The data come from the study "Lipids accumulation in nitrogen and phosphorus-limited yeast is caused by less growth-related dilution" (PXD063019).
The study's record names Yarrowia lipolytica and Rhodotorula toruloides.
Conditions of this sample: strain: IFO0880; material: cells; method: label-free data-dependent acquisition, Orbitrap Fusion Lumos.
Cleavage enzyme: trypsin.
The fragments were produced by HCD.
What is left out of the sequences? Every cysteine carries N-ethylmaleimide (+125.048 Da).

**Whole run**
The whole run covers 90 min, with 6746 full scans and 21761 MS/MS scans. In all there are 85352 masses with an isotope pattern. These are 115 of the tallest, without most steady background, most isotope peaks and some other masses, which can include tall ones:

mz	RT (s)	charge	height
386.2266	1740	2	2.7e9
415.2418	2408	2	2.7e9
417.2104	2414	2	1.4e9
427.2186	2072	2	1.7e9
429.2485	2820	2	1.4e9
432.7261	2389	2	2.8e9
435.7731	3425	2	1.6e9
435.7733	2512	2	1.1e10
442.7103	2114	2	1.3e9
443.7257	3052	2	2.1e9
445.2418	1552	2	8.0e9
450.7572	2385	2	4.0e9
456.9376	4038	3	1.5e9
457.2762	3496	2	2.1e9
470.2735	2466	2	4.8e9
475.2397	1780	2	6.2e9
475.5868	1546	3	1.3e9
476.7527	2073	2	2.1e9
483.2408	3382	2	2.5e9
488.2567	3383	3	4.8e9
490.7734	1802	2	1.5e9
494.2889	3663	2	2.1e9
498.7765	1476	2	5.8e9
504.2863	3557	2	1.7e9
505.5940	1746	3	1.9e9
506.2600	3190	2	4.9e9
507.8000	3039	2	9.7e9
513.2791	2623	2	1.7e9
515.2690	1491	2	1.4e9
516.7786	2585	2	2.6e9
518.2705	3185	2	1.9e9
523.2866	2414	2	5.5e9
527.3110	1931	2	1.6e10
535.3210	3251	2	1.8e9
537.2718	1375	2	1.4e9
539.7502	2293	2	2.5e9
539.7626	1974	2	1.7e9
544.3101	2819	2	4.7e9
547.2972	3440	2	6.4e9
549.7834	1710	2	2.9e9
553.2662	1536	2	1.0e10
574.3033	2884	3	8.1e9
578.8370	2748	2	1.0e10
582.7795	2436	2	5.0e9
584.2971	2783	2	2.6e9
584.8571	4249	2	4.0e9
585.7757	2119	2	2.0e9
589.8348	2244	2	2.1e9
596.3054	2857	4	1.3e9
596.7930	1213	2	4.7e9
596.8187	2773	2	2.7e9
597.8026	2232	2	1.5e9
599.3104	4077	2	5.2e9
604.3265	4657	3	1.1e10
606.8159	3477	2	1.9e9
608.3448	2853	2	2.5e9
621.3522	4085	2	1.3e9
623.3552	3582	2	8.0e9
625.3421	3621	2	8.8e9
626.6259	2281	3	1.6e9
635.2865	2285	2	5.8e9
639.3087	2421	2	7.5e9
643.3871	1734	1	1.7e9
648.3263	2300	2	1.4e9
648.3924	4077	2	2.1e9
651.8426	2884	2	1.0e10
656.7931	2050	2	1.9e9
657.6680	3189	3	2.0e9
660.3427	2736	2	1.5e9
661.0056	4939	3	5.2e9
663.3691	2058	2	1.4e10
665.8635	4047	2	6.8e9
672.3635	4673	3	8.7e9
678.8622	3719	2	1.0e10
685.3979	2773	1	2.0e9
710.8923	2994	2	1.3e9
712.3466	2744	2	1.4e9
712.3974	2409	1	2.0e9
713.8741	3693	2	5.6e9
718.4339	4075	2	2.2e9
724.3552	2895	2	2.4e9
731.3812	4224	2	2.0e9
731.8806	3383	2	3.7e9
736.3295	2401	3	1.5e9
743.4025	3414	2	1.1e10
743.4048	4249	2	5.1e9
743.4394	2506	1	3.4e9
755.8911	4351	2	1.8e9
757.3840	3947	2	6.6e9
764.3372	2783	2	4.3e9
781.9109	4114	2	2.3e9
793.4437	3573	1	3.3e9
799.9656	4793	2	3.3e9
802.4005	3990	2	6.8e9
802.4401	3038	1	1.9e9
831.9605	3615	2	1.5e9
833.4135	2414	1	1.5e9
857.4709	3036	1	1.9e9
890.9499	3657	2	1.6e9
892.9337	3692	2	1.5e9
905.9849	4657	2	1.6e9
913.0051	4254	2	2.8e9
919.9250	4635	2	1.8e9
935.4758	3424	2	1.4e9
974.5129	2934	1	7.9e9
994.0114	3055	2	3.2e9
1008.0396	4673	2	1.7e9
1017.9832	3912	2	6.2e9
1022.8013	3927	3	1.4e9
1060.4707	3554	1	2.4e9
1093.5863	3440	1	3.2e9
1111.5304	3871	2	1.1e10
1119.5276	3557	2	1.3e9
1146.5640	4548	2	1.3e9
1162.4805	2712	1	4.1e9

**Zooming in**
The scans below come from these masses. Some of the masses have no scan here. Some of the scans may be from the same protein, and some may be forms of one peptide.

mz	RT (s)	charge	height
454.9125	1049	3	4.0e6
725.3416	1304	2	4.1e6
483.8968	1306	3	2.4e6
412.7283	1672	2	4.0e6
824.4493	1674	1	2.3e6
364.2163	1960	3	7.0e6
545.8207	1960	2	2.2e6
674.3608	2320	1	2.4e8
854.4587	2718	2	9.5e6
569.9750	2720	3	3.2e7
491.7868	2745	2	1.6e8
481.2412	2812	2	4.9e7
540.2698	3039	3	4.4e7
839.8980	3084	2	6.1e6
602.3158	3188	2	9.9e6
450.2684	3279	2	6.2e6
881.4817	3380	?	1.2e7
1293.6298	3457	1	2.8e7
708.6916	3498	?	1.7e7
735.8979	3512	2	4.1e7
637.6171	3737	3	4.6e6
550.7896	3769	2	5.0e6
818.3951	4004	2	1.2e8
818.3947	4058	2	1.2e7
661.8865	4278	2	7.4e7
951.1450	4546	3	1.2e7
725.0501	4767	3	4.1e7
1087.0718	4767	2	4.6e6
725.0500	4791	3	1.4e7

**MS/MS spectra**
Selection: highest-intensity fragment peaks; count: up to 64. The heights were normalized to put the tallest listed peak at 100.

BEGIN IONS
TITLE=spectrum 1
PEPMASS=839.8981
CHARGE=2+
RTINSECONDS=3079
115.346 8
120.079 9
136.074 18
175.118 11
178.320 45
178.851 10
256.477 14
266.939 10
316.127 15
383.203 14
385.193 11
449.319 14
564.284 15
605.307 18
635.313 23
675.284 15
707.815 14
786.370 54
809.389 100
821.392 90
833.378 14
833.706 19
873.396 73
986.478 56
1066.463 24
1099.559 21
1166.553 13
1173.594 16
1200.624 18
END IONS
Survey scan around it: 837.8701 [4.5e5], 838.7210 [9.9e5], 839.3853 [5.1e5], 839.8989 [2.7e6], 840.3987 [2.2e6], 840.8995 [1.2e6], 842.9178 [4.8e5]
Peak identities:
imm(Y) 136.07
y(1)+ 175.12
b(6)-H2O+ 675.28
y(7)+ 786.37
y(8)+ 873.40
y(9)+ 986.48
y(10)+ 1099.56
y(11)+ 1200.62
Peptide: GEYETLLSPGQEAER - probable
Protein: Proteophosphoglycan ppg4 (AAT19DRAFT_16230, A0A2T0A629)

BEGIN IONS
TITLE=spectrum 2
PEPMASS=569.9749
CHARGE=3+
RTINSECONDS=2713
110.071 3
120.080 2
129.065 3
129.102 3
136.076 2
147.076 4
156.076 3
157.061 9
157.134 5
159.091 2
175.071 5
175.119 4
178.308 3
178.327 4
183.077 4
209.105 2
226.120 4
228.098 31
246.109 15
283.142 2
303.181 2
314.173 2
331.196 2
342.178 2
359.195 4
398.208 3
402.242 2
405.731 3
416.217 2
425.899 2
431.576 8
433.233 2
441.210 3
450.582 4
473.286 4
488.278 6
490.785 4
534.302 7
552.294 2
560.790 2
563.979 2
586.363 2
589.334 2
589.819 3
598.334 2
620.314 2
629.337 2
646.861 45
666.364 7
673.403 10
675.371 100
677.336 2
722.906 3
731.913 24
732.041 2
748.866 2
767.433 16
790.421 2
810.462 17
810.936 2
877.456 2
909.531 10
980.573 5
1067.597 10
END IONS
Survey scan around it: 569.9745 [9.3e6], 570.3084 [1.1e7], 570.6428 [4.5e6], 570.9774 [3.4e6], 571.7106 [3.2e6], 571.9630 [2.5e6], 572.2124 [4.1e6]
Peak identities:
imm(H) 110.07
a(2)+ 147.08
b(2)-H2O+ 157.06
b(2)+ 175.07
y(1)+ 175.12
internal PQ 226.12
b(3)-H2O+ 228.10
b(3)+ 246.11
internal GPQ 283.14
y(2)+ 303.18
b(4)+ 359.20
b(5)-H2O+ 398.21
y(3)+ 402.24
y(7)++ 405.73
b(5)+ 416.22
y(4)+ 473.29
y(14)+++ 488.28
y(9)++ 490.79
y(10)++ 534.30
prec-H2O+++ 563.98
y(5)+ 586.36
y(11)-H2O++ 589.33
y(11)-NH3++ 589.82
y(11)++ 598.33
internal PQSAVH 620.31
y(12)++ 646.86
y(13)-H2O++ 666.36
y(6)+ 673.40
y(13)++ 675.37
y(14)-H2O++ 722.91
y(14)++ 731.91
y(15)++ 767.43
y(7)+ 810.46
y(16)++ 810.94
y(8)+ 909.53
y(9)+ 980.57
y(10)+ 1067.60
Peptide: SSALGPQSAVHSLAVQR - secure
Protein: WD40-repeat-containing domain protein (AAT19DRAFT_14871, A0A2T0A943)

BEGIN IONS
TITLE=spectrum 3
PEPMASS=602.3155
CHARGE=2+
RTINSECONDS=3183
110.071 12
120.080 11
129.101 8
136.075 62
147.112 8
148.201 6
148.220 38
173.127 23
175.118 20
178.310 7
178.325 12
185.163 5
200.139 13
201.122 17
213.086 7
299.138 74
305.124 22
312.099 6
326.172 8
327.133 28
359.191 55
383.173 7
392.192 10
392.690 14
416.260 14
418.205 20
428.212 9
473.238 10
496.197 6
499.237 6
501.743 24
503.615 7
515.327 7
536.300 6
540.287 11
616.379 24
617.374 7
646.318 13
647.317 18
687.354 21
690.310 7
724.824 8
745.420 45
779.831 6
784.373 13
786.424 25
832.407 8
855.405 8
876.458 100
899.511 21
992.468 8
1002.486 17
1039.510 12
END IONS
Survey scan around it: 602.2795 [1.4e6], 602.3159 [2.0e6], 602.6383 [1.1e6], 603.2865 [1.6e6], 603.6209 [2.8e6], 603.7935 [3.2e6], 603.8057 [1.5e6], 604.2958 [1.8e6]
Peak identities: none made
Peptide: unidentified
A peptide near this m/z would explain some peaks: YYMETVLQR, 2+, precursor 601.80. Ions: y(1)+ 175.12, b(2)+ 327.13, y(3)+ 416.26, y(4)+ 515.33, y(5)+ 616.38, y(6)+ 745.42, y(7)+ 876.46

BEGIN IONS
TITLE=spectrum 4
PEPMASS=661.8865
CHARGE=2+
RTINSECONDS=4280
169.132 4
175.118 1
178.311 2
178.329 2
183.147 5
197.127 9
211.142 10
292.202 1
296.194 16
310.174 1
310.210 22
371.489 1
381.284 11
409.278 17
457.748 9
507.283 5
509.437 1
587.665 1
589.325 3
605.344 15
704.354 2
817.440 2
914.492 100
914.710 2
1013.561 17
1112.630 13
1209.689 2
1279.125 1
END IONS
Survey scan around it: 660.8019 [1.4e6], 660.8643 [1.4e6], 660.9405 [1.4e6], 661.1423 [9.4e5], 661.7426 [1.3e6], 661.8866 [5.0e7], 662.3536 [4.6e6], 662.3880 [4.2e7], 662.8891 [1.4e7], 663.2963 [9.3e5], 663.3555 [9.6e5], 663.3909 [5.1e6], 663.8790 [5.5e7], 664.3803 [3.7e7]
Peak identities:
internal PV-CO 169.13
y(1)+ 175.12
a(2)+ 183.15
internal PV 197.13
b(2)+ 211.14
b(3)-H2O+ 292.20
internal PVV 296.19
b(3)+ 310.21
a(4)+ 381.28
b(4)+ 409.28
y(8)++ 457.75
y(9)++ 507.28
y(5)+ 589.33
y(11)++ 605.34
y(6)+ 704.35
y(7)+ 817.44
y(8)+ 914.49
y(9)+ 1013.56
y(10)+ 1112.63
y(11)+ 1209.69
Peptide: LPVVPLDETLAR - secure
Protein: Acyltransferase ChoActase/COT/CPT (FGENESH: predicted gene_10.16, A0A0K3CK59)

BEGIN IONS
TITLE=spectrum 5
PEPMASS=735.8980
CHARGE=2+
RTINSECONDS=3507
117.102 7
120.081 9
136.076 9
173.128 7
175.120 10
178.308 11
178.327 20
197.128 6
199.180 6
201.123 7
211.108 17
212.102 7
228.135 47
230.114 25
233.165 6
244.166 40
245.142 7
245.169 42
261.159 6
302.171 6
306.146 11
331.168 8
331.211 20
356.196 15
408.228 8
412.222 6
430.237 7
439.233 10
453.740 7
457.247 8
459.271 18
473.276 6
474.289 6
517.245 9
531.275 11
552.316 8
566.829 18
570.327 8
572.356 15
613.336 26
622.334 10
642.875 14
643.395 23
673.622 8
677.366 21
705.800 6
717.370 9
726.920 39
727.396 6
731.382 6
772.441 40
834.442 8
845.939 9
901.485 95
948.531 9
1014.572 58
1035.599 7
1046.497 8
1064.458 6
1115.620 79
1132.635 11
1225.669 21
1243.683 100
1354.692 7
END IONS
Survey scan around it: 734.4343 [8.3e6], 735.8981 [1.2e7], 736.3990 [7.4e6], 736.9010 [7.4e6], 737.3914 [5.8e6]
Peak identities:
y(1)+ 175.12
b(2)-NH3+ 211.11
b(2)+ 228.14
internal QT 230.11
y(3)+ 331.21
b(3)+ 356.20
b(4)-H2O+ 439.23
b(4)+ 457.25
y(4)+ 459.27
b(5)-H2O+ 552.32
b(5)+ 570.33
y(5)+ 572.36
y(11)-H2O++ 613.34
y(11)++ 622.33
y(6)+ 643.40
y(12)-H2O++ 677.37
prec-NH3++ 727.40
y(7)+ 772.44
y(8)+ 901.49
y(9)+ 1014.57
y(10)+ 1115.62
y(11)-H2O+ 1225.67
y(11)+ 1243.68
y(12)-NH3+ 1354.69
Peptide: VQQTIEEALQGVR - secure
Protein: RHTO0S15e04918g1_1 (RHTO0S_15e04918g, A0A061BDI5)

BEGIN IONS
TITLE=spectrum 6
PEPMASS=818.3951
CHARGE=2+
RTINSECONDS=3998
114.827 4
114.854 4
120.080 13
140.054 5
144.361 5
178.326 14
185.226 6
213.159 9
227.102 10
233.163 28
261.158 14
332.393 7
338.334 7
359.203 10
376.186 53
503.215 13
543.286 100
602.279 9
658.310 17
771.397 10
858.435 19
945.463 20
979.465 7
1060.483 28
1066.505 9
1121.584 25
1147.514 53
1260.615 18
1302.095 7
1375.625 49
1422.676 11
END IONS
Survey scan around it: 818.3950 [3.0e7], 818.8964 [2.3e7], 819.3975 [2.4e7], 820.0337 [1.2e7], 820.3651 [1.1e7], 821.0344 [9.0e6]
Peak identities:
imm(F) 120.08
a(2)+ 233.16
b(2)+ 261.16
y(3)+ 359.20
b(3)+ 376.19
y(5)+ 543.29
y(6)+ 658.31
y(7)+ 771.40
y(8)+ 858.44
y(9)+ 945.46
y(10)+ 1060.48
y(11)+ 1147.51
y(12)+ 1260.62
y(13)+ 1375.63
Peptide: IFDLSDSSLDPSPSR - secure
Protein: WD40-repeat-containing domain protein (AAT19DRAFT_15766, A0A2T0A4U2)

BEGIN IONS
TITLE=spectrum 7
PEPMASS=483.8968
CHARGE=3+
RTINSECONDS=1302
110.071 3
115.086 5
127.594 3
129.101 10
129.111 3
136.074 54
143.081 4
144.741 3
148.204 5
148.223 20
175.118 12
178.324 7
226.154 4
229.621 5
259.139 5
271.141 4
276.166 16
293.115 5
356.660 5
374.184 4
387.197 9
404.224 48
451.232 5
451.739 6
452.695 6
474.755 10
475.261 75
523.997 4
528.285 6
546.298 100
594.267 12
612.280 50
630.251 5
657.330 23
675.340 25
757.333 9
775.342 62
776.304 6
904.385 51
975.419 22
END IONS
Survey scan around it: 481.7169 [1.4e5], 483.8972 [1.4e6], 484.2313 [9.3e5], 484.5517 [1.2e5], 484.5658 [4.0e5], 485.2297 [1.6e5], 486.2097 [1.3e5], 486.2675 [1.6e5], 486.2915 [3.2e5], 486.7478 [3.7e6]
Peak identities:
internal AA-CO 115.09
imm(Y) 136.07
internal AA 143.08
y(1)+ 175.12
b(2)+ 226.15
y(4)-NH3++ 229.62
y(2)-NH3+ 259.14
internal AAQ 271.14
y(2)+ 276.17
y(3)-NH3+ 387.20
y(3)+ 404.22
b(7)++ 452.70
y(4)+ 475.26
y(5)-H2O+ 528.29
y(5)+ 546.30
b(5)-H2O+ 594.27
b(5)+ 612.28
y(6)-H2O+ 657.33
y(6)+ 675.34
b(6)-H2O+ 757.33
b(6)+ 775.34
b(7)+ 904.39
b(8)+ 975.42
Peptide: KPCGTYEAAQTR - secure
Protein: Acyltransferase ChoActase/COT/CPT (FGENESH: predicted gene_10.16, A0A0K3CK59)

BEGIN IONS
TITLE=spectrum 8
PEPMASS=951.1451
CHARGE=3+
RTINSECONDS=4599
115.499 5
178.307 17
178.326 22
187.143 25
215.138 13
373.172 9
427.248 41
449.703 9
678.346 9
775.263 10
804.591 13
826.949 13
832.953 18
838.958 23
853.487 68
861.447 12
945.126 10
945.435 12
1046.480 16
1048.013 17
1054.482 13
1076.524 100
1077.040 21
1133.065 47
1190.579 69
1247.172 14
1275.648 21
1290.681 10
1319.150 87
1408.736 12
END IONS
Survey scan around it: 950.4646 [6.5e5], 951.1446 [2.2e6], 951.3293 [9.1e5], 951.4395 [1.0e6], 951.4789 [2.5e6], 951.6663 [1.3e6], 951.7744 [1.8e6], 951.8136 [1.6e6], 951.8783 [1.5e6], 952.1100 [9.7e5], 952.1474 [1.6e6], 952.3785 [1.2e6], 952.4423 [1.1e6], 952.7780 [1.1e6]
Peak identities:
a(2)+ 187.14
b(2)+ 215.14
internal SGLD 373.17
y(8)++ 427.25
y(8)+ 853.49
y(19)++ 1048.01
y(20)++ 1076.52
y(21)++ 1133.07
y(22)++ 1190.58
y(25)++ 1319.15
Peptide: TLSGLDLGDEEERPMAANVPPLGLSNR - probable
Protein: Elongator complex protein 2 (FGENESH: predicted gene_6.387, A0A0K3CCY1)

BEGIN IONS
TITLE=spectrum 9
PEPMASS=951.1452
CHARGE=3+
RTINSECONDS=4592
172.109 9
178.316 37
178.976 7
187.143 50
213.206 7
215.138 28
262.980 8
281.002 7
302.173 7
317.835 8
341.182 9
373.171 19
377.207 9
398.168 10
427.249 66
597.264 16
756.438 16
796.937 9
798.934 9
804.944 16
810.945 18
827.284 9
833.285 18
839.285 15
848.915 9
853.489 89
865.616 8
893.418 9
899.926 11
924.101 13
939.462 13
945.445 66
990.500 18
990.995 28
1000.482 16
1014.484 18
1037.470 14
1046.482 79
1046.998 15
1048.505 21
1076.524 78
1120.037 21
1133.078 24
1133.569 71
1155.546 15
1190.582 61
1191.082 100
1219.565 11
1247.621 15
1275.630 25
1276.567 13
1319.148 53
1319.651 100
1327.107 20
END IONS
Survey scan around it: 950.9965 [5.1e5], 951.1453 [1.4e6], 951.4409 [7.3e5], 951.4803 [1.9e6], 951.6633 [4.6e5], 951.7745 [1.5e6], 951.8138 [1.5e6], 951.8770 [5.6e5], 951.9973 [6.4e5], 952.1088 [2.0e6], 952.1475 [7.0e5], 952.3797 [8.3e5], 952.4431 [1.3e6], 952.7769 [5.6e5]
Same precursor as scan 8 and at about the same time. Shared peaks include that scan's b(2)+, y(8)+, y(8)++, y(20)++, y(21)++, y(22)++ and y(25)++.
Peak identities:
a(2)+ 187.14
b(2)+ 215.14
b(3)+ 302.17
b(4)-H2O+ 341.18
internal SGLD 373.17
y(8)++ 427.25
y(7)+ 756.44
y(15)++ 796.94
y(8)+ 853.49
b(17)++ 893.42
y(18)++ 990.50
y(18)++ isotope 991.00
b(20)++ 1048.51
y(20)++ 1076.52
y(21)++ 1133.08
y(22)++ 1190.58
y(22)++ isotope 1191.08
y(24)++ 1275.63
y(25)++ 1319.15
y(25)++ isotope 1319.65
Peptide: TLSGLDLGDEEERPMAANVPPLGLSNR - probable
Protein: Elongator complex protein 2 (FGENESH: predicted gene_6.387, A0A0K3CCY1)

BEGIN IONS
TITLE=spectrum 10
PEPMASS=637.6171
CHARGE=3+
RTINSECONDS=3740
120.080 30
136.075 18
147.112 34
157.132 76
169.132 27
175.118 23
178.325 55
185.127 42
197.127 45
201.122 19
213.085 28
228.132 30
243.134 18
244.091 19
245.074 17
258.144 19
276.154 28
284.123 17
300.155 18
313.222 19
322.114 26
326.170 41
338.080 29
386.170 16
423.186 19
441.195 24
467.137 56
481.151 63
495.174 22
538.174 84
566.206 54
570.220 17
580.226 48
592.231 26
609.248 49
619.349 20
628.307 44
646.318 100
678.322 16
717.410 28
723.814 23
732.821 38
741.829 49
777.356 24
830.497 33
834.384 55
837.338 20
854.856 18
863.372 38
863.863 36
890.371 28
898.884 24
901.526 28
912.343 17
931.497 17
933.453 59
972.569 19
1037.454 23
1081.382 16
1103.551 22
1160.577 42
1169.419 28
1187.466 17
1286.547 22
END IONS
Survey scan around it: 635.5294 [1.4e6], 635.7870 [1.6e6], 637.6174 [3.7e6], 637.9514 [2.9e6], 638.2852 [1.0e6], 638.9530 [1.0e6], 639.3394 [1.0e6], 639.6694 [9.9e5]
Peak identities: none made
Peptide: no confident match

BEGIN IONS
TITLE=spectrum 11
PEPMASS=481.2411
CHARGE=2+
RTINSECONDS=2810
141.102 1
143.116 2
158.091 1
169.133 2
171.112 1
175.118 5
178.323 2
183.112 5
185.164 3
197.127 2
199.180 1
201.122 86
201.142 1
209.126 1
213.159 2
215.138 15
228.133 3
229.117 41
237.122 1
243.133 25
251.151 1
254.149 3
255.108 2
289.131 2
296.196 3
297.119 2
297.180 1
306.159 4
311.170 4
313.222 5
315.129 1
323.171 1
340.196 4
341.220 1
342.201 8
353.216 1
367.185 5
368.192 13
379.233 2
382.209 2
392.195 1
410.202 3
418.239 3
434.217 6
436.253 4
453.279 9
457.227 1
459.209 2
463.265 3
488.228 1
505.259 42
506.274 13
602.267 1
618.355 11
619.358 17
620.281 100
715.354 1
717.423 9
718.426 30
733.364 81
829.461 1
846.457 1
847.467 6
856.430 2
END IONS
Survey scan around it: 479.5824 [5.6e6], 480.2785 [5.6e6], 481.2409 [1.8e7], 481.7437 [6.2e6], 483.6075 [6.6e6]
Peak identities:
y(1)-NH3+ 158.09
y(1)+ 175.12
a(2)+ 201.12
b(2)+ 229.12
y(2)-NH3+ 289.13
y(2)+ 306.16
internal DAQ 315.13
b(3)+ 342.20
y(6)++ 367.19
y(3)+ 434.22
b(4)+ 457.23
y(4)-NH3+ 488.23
y(4)+ 505.26
y(5)-H2O+ 602.27
y(5)+ 620.28
y(6)-H2O+ 715.35
y(6)+ 733.36
Peptide: DLIDAQMR - secure
Protein: Protein-serine/threonine kinase (RHTO0S_04e04962g, A0A061AP87)

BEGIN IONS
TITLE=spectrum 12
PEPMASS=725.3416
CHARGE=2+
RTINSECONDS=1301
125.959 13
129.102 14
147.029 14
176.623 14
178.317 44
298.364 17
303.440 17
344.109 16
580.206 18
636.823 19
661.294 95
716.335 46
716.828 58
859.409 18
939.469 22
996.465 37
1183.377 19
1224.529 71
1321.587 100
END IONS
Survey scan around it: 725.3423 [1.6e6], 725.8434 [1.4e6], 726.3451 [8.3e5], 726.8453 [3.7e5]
Peak identities:
y(11)++ 661.29
prec-H2O++ 716.34
prec-NH3++ 716.83
y(8)+ 939.47
y(9)+ 996.47
y(10)+ 1224.53
y(11)+ 1321.59
Peptide: KPCGTYEAAQTR - probable
Protein: Acyltransferase ChoActase/COT/CPT (FGENESH: predicted gene_10.16, A0A0K3CK59)

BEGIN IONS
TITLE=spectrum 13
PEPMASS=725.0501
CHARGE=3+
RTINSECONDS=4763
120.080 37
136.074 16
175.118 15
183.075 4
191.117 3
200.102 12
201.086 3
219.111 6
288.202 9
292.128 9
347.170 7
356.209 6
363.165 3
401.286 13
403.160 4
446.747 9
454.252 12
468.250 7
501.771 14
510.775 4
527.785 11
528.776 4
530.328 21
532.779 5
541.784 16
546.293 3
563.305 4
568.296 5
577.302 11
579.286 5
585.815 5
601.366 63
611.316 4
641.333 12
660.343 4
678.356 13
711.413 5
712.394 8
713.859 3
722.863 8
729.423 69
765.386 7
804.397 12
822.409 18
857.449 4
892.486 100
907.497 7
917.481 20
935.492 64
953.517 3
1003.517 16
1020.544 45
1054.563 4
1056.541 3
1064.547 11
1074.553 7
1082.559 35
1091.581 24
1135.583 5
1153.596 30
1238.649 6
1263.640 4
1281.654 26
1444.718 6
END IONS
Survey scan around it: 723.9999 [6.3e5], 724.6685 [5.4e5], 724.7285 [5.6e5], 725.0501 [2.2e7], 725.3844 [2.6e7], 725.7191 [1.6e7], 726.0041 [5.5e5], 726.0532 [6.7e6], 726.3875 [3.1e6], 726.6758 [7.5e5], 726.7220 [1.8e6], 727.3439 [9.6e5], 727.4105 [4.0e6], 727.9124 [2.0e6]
Peak identities:
imm(F) 120.08
imm(Y) 136.07
y(1)+ 175.12
b(2)-H2O+ 183.08
internal FA-CO 191.12
internal AQ 200.10
b(2)+ 201.09
internal FA 219.11
y(2)+ 288.20
internal QY 292.13
internal FAQ 347.17
y(6)-H2O++ 356.21
internal AQY 363.17
y(3)+ 401.29
y(7)++ 446.75
b(9)++ 468.25
y(8)-H2O++ 501.77
y(8)++ 510.78
y(4)+ 530.33
b(10)-H2O++ 532.78
b(10)++ 541.78
y(9)++ 546.29
b(11)-H2O++ 568.30
b(11)++ 577.30
b(5)+ 579.29
y(5)+ 601.37
y(10)-NH3++ 611.32
b(12)++ 641.33
b(6)-H2O+ 660.34
b(6)+ 678.36
y(6)-H2O+ 711.41
y(6)-NH3+ 712.39
b(13)-H2O++ 713.86
b(13)++ 722.86
y(6)+ 729.42
b(7)+ 765.39
b(8)-H2O+ 804.40
b(8)+ 822.41
y(15)-H2O++ 857.45
y(7)+ 892.49
a(9)+ 907.50
b(9)-H2O+ 917.48
b(9)+ 935.49
y(8)-NH3+ 1003.52
y(8)+ 1020.54
a(10)+ 1054.56
b(10)-H2O+ 1064.55
y(9)-NH3+ 1074.55
b(10)+ 1082.56
y(9)+ 1091.58
b(11)-H2O+ 1135.58
b(11)+ 1153.60
y(10)+ 1238.65
b(12)-H2O+ 1263.64
b(12)+ 1281.65
b(13)+ 1444.72
Peptide: EALQHVSGLFAQYQAELIR - secure
Protein: RHTO0S15e04918g1_1 (RHTO0S_15e04918g, A0A061BDI5)

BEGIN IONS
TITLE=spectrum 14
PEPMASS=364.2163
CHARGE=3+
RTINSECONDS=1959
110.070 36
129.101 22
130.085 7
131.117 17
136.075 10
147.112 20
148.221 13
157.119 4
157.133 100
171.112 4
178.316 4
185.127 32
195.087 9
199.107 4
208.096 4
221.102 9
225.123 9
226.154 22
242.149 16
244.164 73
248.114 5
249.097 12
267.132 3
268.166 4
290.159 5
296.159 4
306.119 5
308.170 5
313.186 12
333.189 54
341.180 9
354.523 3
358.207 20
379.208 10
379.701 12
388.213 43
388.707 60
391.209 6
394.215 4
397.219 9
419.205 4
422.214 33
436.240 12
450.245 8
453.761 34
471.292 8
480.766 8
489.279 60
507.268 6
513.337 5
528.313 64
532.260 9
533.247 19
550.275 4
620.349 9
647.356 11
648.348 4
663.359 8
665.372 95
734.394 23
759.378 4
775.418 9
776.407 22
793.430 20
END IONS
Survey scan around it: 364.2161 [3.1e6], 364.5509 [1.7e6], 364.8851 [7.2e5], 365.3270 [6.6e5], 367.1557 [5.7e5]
Peak identities:
imm(H) 110.07
y(1)-H2O+ 129.10
y(1)-NH3+ 130.09
y(1)+ 147.11
a(2)+ 157.13
internal GL 171.11
b(2)+ 185.13
internal HG 195.09
y(2)-H2O+ 226.15
internal LQ 242.15
y(2)+ 244.16
internal HGL 308.17
internal ALQ 313.19
y(6)++ 333.19
y(3)-NH3+ 341.18
y(3)+ 358.21
internal LQH 379.21
y(7)-NH3++ 388.71
y(7)++ 397.22
internal HGLN 422.21
internal ALQH 450.25
y(8)++ 453.76
y(4)+ 471.29
y(9)-NH3++ 480.77
y(9)++ 489.28
y(5)+ 528.31
b(6)+ 620.35
y(6)-NH3+ 648.35
y(6)+ 665.37
y(7)-NH3+ 776.41
y(7)+ 793.43
Peptide: LALQHGLNPK - secure
Protein: RHTO0S15e04918g1_1 (RHTO0S_15e04918g, A0A061BDI5)

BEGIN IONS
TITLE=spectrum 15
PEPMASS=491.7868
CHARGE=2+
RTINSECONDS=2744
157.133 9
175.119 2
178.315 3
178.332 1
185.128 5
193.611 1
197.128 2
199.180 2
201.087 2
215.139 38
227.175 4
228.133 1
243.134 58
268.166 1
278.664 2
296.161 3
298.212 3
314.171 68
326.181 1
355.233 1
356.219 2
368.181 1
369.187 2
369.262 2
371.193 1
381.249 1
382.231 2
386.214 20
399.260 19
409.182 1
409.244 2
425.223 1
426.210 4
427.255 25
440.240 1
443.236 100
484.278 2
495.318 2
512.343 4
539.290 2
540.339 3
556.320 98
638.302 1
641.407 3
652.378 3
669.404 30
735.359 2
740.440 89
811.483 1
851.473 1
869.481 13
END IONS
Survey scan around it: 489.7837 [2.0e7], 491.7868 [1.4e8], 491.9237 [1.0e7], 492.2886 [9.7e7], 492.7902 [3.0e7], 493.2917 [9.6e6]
Peak identities:
internal AI-CO 157.13
y(1)+ 175.12
internal AI 185.13
internal IL-CO 199.18
internal EA 201.09
a(2)+ 215.14
internal IL 227.18
b(2)+ 243.13
internal LGP 268.17
y(6)++ 278.66
b(3)-H2O+ 296.16
internal AIL 298.21
b(3)+ 314.17
internal AILG 355.23
y(4)-NH3+ 369.19
internal ILGP 381.25
y(4)+ 386.21
a(4)+ 399.26
b(4)-H2O+ 409.24
y(5)-NH3+ 426.21
b(4)+ 427.26
y(5)+ 443.24
a(5)+ 512.34
y(6)-NH3+ 539.29
b(5)+ 540.34
y(6)+ 556.32
y(7)-NH3+ 652.38
y(7)+ 669.40
y(8)+ 740.44
y(9)-H2O+ 851.47
y(9)+ 869.48
Peptide: LEAILGPGGR - secure
Protein: E3 ubiquitin protein ligase (FGENESH: predicted gene_3.617, A0A0K3CCP3)

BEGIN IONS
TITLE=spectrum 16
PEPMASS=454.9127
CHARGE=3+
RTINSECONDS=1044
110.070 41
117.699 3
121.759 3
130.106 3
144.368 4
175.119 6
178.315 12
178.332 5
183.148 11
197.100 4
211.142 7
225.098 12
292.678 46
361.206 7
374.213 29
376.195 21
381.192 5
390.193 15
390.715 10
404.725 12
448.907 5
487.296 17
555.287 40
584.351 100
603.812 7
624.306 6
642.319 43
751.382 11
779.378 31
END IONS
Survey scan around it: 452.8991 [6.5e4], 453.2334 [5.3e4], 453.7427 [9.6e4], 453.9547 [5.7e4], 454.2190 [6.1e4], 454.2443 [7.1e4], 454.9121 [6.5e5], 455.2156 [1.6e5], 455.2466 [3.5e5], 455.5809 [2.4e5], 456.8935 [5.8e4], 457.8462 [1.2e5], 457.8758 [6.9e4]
Peak identities:
imm(H) 110.07
y(1)+ 175.12
internal PI-CO 183.15
internal PI 211.14
internal SH 225.10
y(5)++ 292.68
y(6)++ 361.21
y(3)+ 374.21
b(7)-H2O++ 381.19
b(7)++ 390.19
y(7)++ 404.73
prec-H2O+++ 448.91
y(4)+ 487.30
b(5)+ 555.29
y(5)+ 584.35
y(11)++ 603.81
b(6)-H2O+ 624.31
b(6)+ 642.32
a(7)+ 751.38
b(7)+ 779.38
Peptide: RPSVDSHPIAQR - secure
Protein: Elongator complex protein 2 (FGENESH: predicted gene_6.387, A0A0K3CCY1)

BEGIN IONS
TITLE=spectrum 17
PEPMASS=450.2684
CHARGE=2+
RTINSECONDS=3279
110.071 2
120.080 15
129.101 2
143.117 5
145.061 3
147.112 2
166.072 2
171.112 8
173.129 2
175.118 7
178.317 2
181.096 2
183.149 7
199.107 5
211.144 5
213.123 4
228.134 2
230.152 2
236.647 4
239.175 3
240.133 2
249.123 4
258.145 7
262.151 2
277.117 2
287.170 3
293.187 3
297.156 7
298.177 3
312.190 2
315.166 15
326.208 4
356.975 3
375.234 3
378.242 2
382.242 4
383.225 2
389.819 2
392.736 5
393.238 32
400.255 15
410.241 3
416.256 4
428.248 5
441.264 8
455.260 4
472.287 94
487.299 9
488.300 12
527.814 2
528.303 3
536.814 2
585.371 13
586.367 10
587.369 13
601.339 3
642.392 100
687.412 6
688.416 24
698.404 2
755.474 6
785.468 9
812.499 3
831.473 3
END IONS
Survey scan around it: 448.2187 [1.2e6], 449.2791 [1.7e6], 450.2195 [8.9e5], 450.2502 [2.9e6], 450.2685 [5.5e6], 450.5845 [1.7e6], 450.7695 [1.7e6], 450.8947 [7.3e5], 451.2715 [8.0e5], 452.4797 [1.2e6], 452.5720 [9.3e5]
Peak identities:
internal GI-CO 143.12
b(2)+ 145.06
internal GI 171.11
y(1)+ 175.12
internal LP-CO 183.15
internal LP 211.14
y(4)-NH3++ 228.13
a(3)+ 230.15
y(4)++ 236.65
b(3)-H2O+ 240.13
b(3)+ 258.15
y(2)+ 262.15
a(4)+ 287.17
y(5)++ 293.19
b(4)-H2O+ 297.16
internal PLS 298.18
b(4)+ 315.17
y(3)+ 375.23
y(7)++ 378.24
a(5)+ 400.26
b(5)-H2O+ 410.24
b(5)+ 428.25
prec-H2O++ 441.26
y(4)-NH3+ 455.26
y(4)+ 472.29
y(5)+ 585.37
y(6)+ 642.39
y(7)+ 755.47
y(8)+ 812.50
Peptide: SGIGLPLSR - probable; alternatively SGLGIPISR - outside chance
I/L variants: identical fragment masses.
Protein: Protein-serine/threonine kinase (RHTO0S_04e04962g, A0A061AP87)

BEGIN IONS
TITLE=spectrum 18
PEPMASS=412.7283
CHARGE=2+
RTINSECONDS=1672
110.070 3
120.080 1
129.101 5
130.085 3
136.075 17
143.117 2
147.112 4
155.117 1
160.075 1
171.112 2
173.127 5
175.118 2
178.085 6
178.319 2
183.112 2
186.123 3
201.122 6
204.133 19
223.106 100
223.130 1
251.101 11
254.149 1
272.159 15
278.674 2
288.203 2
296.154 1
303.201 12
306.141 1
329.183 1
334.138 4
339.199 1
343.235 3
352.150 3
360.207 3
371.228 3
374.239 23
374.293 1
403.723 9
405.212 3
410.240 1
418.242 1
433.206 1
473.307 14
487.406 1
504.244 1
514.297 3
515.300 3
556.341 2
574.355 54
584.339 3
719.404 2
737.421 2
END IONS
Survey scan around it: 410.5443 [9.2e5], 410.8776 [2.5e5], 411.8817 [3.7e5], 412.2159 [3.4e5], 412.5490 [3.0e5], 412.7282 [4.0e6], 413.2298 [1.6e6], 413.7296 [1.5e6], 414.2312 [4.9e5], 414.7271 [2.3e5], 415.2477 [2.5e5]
Peak identities:
y(1)-H2O+ 129.10
y(1)-NH3+ 130.09
imm(Y) 136.08
internal VA-CO 143.12
y(1)+ 147.11
internal VA 171.11
internal TV-CO 173.13
internal TV-H2O 183.11
y(2)-H2O+ 186.12
internal TV 201.12
y(2)+ 204.13
a(2)+ 223.11
b(2)+ 251.10
internal TVA-H2O 254.15
internal TVA 272.16
y(6)-H2O++ 278.67
y(3)+ 303.20
b(3)-H2O+ 334.14
b(3)+ 352.15
y(7)-H2O++ 360.21
internal TVAV 371.23
y(4)+ 374.24
prec-H2O++ 403.72
b(4)-H2O+ 433.21
y(5)+ 473.31
b(5)-H2O+ 504.24
y(6)-H2O+ 556.34
y(6)+ 574.36
y(7)-H2O+ 719.40
y(7)+ 737.42
Peptide: SYTVAVGK - secure
Protein: 2-(3-amino-3-carboxypropyl)histidine synthase subunit 2 (FGENESH: predicted gene_3.567, A0A0K3CCG8)

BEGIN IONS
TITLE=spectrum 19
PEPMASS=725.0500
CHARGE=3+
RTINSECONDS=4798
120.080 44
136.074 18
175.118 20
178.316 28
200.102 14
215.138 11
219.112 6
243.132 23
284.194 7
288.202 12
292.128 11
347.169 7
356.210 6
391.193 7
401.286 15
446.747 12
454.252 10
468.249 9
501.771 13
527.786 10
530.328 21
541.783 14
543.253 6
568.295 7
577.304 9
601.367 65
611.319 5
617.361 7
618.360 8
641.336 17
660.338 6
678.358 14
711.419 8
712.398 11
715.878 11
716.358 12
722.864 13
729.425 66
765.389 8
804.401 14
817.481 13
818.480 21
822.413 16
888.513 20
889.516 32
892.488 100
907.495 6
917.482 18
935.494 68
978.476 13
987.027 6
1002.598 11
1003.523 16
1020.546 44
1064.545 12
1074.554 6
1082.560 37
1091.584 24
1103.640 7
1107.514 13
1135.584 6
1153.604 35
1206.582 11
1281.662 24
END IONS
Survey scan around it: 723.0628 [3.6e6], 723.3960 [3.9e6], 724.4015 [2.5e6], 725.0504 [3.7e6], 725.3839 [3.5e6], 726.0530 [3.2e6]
The same precursor as scan 13. Shared peaks include that scan's y(3)+, y(4)+, y(5)+, y(6)+, y(7)+, y(7)++, y(8)+ and y(9)+.
Peak identities:
imm(F) 120.08
imm(Y) 136.07
y(1)+ 175.12
internal AQ 200.10
internal EL-CO 215.14
internal FA 219.11
internal EL 243.13
y(2)+ 288.20
internal QY 292.13
internal FAQ 347.17
y(6)-H2O++ 356.21
y(3)+ 401.29
y(7)++ 446.75
b(9)++ 468.25
y(8)-H2O++ 501.77
y(4)+ 530.33
b(10)++ 541.78
b(11)-H2O++ 568.30
b(11)++ 577.30
y(5)+ 601.37
y(10)-NH3++ 611.32
b(12)++ 641.34
b(6)+ 678.36
y(6)-H2O+ 711.42
y(6)-NH3+ 712.40
b(13)++ 722.86
y(6)+ 729.43
b(7)+ 765.39
b(8)-H2O+ 804.40
b(8)+ 822.41
y(7)+ 892.49
a(9)+ 907.50
b(9)-H2O+ 917.48
b(9)+ 935.49
y(17)++ 987.03
y(8)-NH3+ 1003.52
y(8)+ 1020.55
b(10)-H2O+ 1064.55
y(9)-NH3+ 1074.55
b(10)+ 1082.56
y(9)+ 1091.58
b(11)-H2O+ 1135.58
b(11)+ 1153.60
b(12)+ 1281.66
Peptide: EALQHVSGLFAQYQAELIR - secure
Protein: RHTO0S15e04918g1_1 (RHTO0S_15e04918g, A0A061BDI5)

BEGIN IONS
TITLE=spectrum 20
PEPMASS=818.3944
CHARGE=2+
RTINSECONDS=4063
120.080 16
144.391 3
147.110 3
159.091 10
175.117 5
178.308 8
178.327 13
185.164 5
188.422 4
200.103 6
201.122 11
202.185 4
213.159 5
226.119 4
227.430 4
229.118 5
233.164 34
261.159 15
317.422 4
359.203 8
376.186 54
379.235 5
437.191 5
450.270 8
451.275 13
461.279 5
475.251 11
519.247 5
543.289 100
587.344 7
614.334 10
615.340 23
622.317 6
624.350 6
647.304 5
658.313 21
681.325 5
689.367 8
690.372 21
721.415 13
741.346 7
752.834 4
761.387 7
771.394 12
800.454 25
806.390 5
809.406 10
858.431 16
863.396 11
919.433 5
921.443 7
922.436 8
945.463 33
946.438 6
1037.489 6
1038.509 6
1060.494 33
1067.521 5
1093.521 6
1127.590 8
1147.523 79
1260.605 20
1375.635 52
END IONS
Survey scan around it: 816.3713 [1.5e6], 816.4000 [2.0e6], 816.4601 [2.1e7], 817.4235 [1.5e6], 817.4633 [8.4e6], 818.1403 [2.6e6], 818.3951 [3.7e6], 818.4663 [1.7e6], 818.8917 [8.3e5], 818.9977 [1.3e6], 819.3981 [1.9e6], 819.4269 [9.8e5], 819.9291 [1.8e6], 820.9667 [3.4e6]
The same precursor as scan 6. Recurring here: scan 6's y(6)+, y(7)+, y(8)+, y(9)+, y(10)+, y(11)+, y(12)+ and y(13)+.
Peak identities:
imm(F) 120.08
y(1)+ 175.12
internal LS 201.12
internal DL 229.12
a(2)+ 233.16
b(2)+ 261.16
y(3)+ 359.20
b(3)+ 376.19
y(5)+ 543.29
y(6)+ 658.31
y(7)+ 771.39
y(8)+ 858.43
y(9)+ 945.46
y(10)+ 1060.49
y(11)+ 1147.52
y(12)+ 1260.61
y(13)+ 1375.64
Peptide: IFDLSDSSLDPSPSR - secure
Protein: WD40-repeat-containing domain protein (AAT19DRAFT_15766, A0A2T0A4U2)

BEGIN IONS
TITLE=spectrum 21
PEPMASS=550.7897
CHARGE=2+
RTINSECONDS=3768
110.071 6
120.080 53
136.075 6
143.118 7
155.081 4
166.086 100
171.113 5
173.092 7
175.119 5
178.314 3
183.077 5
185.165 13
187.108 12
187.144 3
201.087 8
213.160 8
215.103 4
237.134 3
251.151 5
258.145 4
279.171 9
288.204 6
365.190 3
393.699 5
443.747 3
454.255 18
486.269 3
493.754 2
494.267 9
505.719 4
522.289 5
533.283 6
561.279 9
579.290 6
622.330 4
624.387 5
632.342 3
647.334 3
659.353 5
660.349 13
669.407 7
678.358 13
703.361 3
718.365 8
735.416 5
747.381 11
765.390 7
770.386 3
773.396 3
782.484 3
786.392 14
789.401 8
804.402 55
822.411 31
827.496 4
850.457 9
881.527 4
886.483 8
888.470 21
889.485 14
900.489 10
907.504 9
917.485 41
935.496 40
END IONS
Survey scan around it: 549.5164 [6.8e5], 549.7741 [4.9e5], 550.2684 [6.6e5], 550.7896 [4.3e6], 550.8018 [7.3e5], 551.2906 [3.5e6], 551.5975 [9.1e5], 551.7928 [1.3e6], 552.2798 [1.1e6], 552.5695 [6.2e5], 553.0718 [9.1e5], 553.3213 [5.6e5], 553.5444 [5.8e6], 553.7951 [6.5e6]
Relative to scan 19, this peptide measures about 1072.56 Da lighter. Recurring here: scan 19's b(6)+, b(7)+, b(8)+ and b(9)+.
Peak identities:
imm(H) 110.07
imm(F) 120.08
internal GL-CO 143.12
y(1)+ 166.09
internal GL 171.11
a(2)+ 173.09
b(2)-H2O+ 183.08
internal VS 187.11
b(2)+ 201.09
internal HV 237.13
internal SGL 258.15
y(2)+ 279.17
y(9)++ 486.27
y(5)+ 522.29
b(5)-H2O+ 561.28
b(5)+ 579.29
y(6)+ 659.35
b(6)-H2O+ 660.35
b(6)+ 678.36
b(7)-H2O+ 747.38
b(7)+ 765.39
y(7)-NH3+ 770.39
b(8)-H2O+ 804.40
b(8)+ 822.41
y(8)+ 900.49
a(9)+ 907.50
b(9)-H2O+ 917.49
b(9)+ 935.50
Peptide: EALQHVSGLF - secure
Protein: RHTO0S15e04918g1_1 (RHTO0S_15e04918g, A0A061BDI5)

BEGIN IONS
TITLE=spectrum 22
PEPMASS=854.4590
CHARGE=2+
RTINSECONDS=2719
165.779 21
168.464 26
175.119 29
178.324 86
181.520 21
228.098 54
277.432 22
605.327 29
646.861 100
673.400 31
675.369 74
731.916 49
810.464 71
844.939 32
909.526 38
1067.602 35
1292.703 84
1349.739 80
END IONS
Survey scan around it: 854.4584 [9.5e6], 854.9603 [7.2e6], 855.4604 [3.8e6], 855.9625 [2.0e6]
The same neutral mass as scan 2, in a different charge state and at about the same time. Shared peaks include that scan's y(1)+, y(6)+, y(7)+, y(8)+, y(10)+, y(12)++, y(13)++ and y(14)++.
Peak identities:
y(1)+ 175.12
b(3)-H2O+ 228.10
y(12)++ 646.86
y(6)+ 673.40
y(13)++ 675.37
y(14)++ 731.92
y(7)+ 810.46
y(8)+ 909.53
y(10)+ 1067.60
y(12)+ 1292.70
y(13)+ 1349.74
Peptide: SSALGPQSAVHSLAVQR - secure
Protein: WD40-repeat-containing domain protein (AAT19DRAFT_14871, A0A2T0A943)

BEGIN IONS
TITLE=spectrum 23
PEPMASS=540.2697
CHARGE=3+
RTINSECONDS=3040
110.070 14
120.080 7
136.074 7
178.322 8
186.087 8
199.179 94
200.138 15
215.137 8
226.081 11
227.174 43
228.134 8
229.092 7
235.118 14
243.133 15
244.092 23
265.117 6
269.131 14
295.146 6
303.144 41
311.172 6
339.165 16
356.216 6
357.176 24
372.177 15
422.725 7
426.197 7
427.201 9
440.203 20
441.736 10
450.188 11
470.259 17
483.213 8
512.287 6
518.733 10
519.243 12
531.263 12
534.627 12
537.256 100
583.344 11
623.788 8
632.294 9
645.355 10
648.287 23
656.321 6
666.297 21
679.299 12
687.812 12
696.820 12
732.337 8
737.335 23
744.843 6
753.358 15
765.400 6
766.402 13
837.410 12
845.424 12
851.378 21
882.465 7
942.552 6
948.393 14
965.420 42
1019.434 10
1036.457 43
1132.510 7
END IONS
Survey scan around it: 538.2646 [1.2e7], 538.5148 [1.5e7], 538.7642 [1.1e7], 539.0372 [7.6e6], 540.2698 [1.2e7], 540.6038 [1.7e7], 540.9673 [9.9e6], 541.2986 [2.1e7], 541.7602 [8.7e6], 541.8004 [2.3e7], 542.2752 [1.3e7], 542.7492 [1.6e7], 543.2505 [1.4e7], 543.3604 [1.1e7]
Peak identities:
imm(H) 110.07
imm(F) 120.08
internal AN 186.09
a(2)+ 199.18
internal NL-CO 200.14
internal LE-CO 215.14
internal EN-H2O 226.08
b(2)+ 227.17
internal NL 228.13
internal NN 229.09
internal PH 235.12
internal LE 243.13
internal EN 244.09
y(4)++ 269.13
y(2)+ 303.14
internal LEN-H2O 339.17
b(3)+ 356.22
internal LEN 357.18
internal PHH 372.18
y(7)++ 426.20
y(3)+ 440.20
b(4)+ 470.26
y(8)++ 483.21
y(9)++ 518.73
y(4)-H2O+ 519.24
y(4)+ 537.26
b(5)+ 583.34
y(11)-NH3++ 623.79
y(11)++ 632.29
y(5)-H2O+ 648.29
y(5)+ 666.30
y(12)-H2O++ 687.81
y(12)++ 696.82
y(6)+ 737.34
y(13)-NH3++ 744.84
y(13)++ 753.36
y(7)+ 851.38
b(8)+ 882.47
y(8)-NH3+ 948.39
y(8)+ 965.42
y(9)-NH3+ 1019.43
y(9)+ 1036.46
y(10)-NH3+ 1132.51
Peptide: ILENLANNAEPHHF - secure
Protein: Uncharacterized protein (FGENESH: predicted gene_10.91, A0A0K3CKD2)

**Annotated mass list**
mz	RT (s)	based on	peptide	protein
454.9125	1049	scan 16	RPSVDSHPIAQR	Elongator complex protein 2 (A0A0K3CCY1)
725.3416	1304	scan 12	KPCGTYEAAQTR	Acyltransferase ChoActase/COT/CPT (A0A0K3CK59)
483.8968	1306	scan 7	KPCGTYEAAQTR	Acyltransferase ChoActase/COT/CPT (A0A0K3CK59)
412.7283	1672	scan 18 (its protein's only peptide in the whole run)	SYTVAVGK	2-(3-amino-3-carboxypropyl)histidine synthase subunit 2 (A0A0K3CCG8) (rests on one peptide)
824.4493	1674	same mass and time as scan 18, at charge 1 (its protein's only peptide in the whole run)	SYTVAVGK	2-(3-amino-3-carboxypropyl)histidine synthase subunit 2 (A0A0K3CCG8) (rests on one peptide)
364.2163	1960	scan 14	LALQHGLNPK	RHTO0S15e04918g1_1 (A0A061BDI5)
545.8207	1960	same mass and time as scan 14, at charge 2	LALQHGLNPK	RHTO0S15e04918g1_1 (A0A061BDI5)
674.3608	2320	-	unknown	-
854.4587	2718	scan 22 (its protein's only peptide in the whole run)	SSALGPQSAVHSLAVQR	WD40-repeat-containing domain protein (A0A2T0A943) (rests on one peptide)
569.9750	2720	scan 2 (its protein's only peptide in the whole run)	SSALGPQSAVHSLAVQR	WD40-repeat-containing domain protein (A0A2T0A943) (rests on one peptide)
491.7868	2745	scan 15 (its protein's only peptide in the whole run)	LEAILGPGGR	E3 ubiquitin protein ligase (A0A0K3CCP3) (rests on one peptide)
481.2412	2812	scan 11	DLIDAQMR	Protein-serine/threonine kinase (A0A061AP87)
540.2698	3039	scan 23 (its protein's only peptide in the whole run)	ILENLANNAEPHHF	Uncharacterized protein (A0A0K3CKD2) (rests on one peptide)
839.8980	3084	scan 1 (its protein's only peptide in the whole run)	GEYETLLSPGQEAER	Proteophosphoglycan ppg4 (A0A2T0A629) (rests on one peptide)
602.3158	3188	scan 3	unknown	-
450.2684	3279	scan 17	SGIGLPLSR	Protein-serine/threonine kinase (A0A061AP87)
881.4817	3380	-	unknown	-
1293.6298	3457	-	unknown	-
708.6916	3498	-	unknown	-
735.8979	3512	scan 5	VQQTIEEALQGVR	RHTO0S15e04918g1_1 (A0A061BDI5)
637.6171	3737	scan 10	unknown	-
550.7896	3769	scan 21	EALQHVSGLF	RHTO0S15e04918g1_1 (A0A061BDI5)
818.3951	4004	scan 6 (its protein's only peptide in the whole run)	IFDLSDSSLDPSPSR	WD40-repeat-containing domain protein (A0A2T0A4U2) (rests on one peptide)
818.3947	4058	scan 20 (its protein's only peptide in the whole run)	IFDLSDSSLDPSPSR	WD40-repeat-containing domain protein (A0A2T0A4U2) (rests on one peptide)
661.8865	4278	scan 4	LPVVPLDETLAR	Acyltransferase ChoActase/COT/CPT (A0A0K3CK59)
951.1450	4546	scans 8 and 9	TLSGLDLGDEEERPMAANVPPLGLSNR	Elongator complex protein 2 (A0A0K3CCY1)
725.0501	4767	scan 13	EALQHVSGLFAQYQAELIR	RHTO0S15e04918g1_1 (A0A061BDI5)
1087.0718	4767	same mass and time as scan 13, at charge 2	EALQHVSGLFAQYQAELIR	RHTO0S15e04918g1_1 (A0A061BDI5)
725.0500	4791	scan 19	EALQHVSGLFAQYQAELIR	RHTO0S15e04918g1_1 (A0A061BDI5)

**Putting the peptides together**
- Scans 4, 7 and 12: 2 peptides of Acyltransferase ChoActase/COT/CPT (FGENESH: predicted gene_10.16, A0A0K3CK59). These scans cover residues 77-88 and 502-513 of its 693 residues.
- Scans 5, 13, 14, 19 and 21: 4 peptides of RHTO0S15e04918g1_1 (RHTO0S_15e04918g, A0A061BDI5). These scans cover residues 82-94 and 123-151 of its 208 residues.
- Scans 8, 9 and 16: 2 peptides of Elongator complex protein 2 (FGENESH: predicted gene_6.387, A0A0K3CCY1). These scans cover residues 303-314 and 1883-1909 of its 2123 residues.
- Scans 11 and 17: 2 peptides of Protein-serine/threonine kinase (RHTO0S_04e04962g, A0A061AP87). These scans cover residues 420-436 of its 469 residues.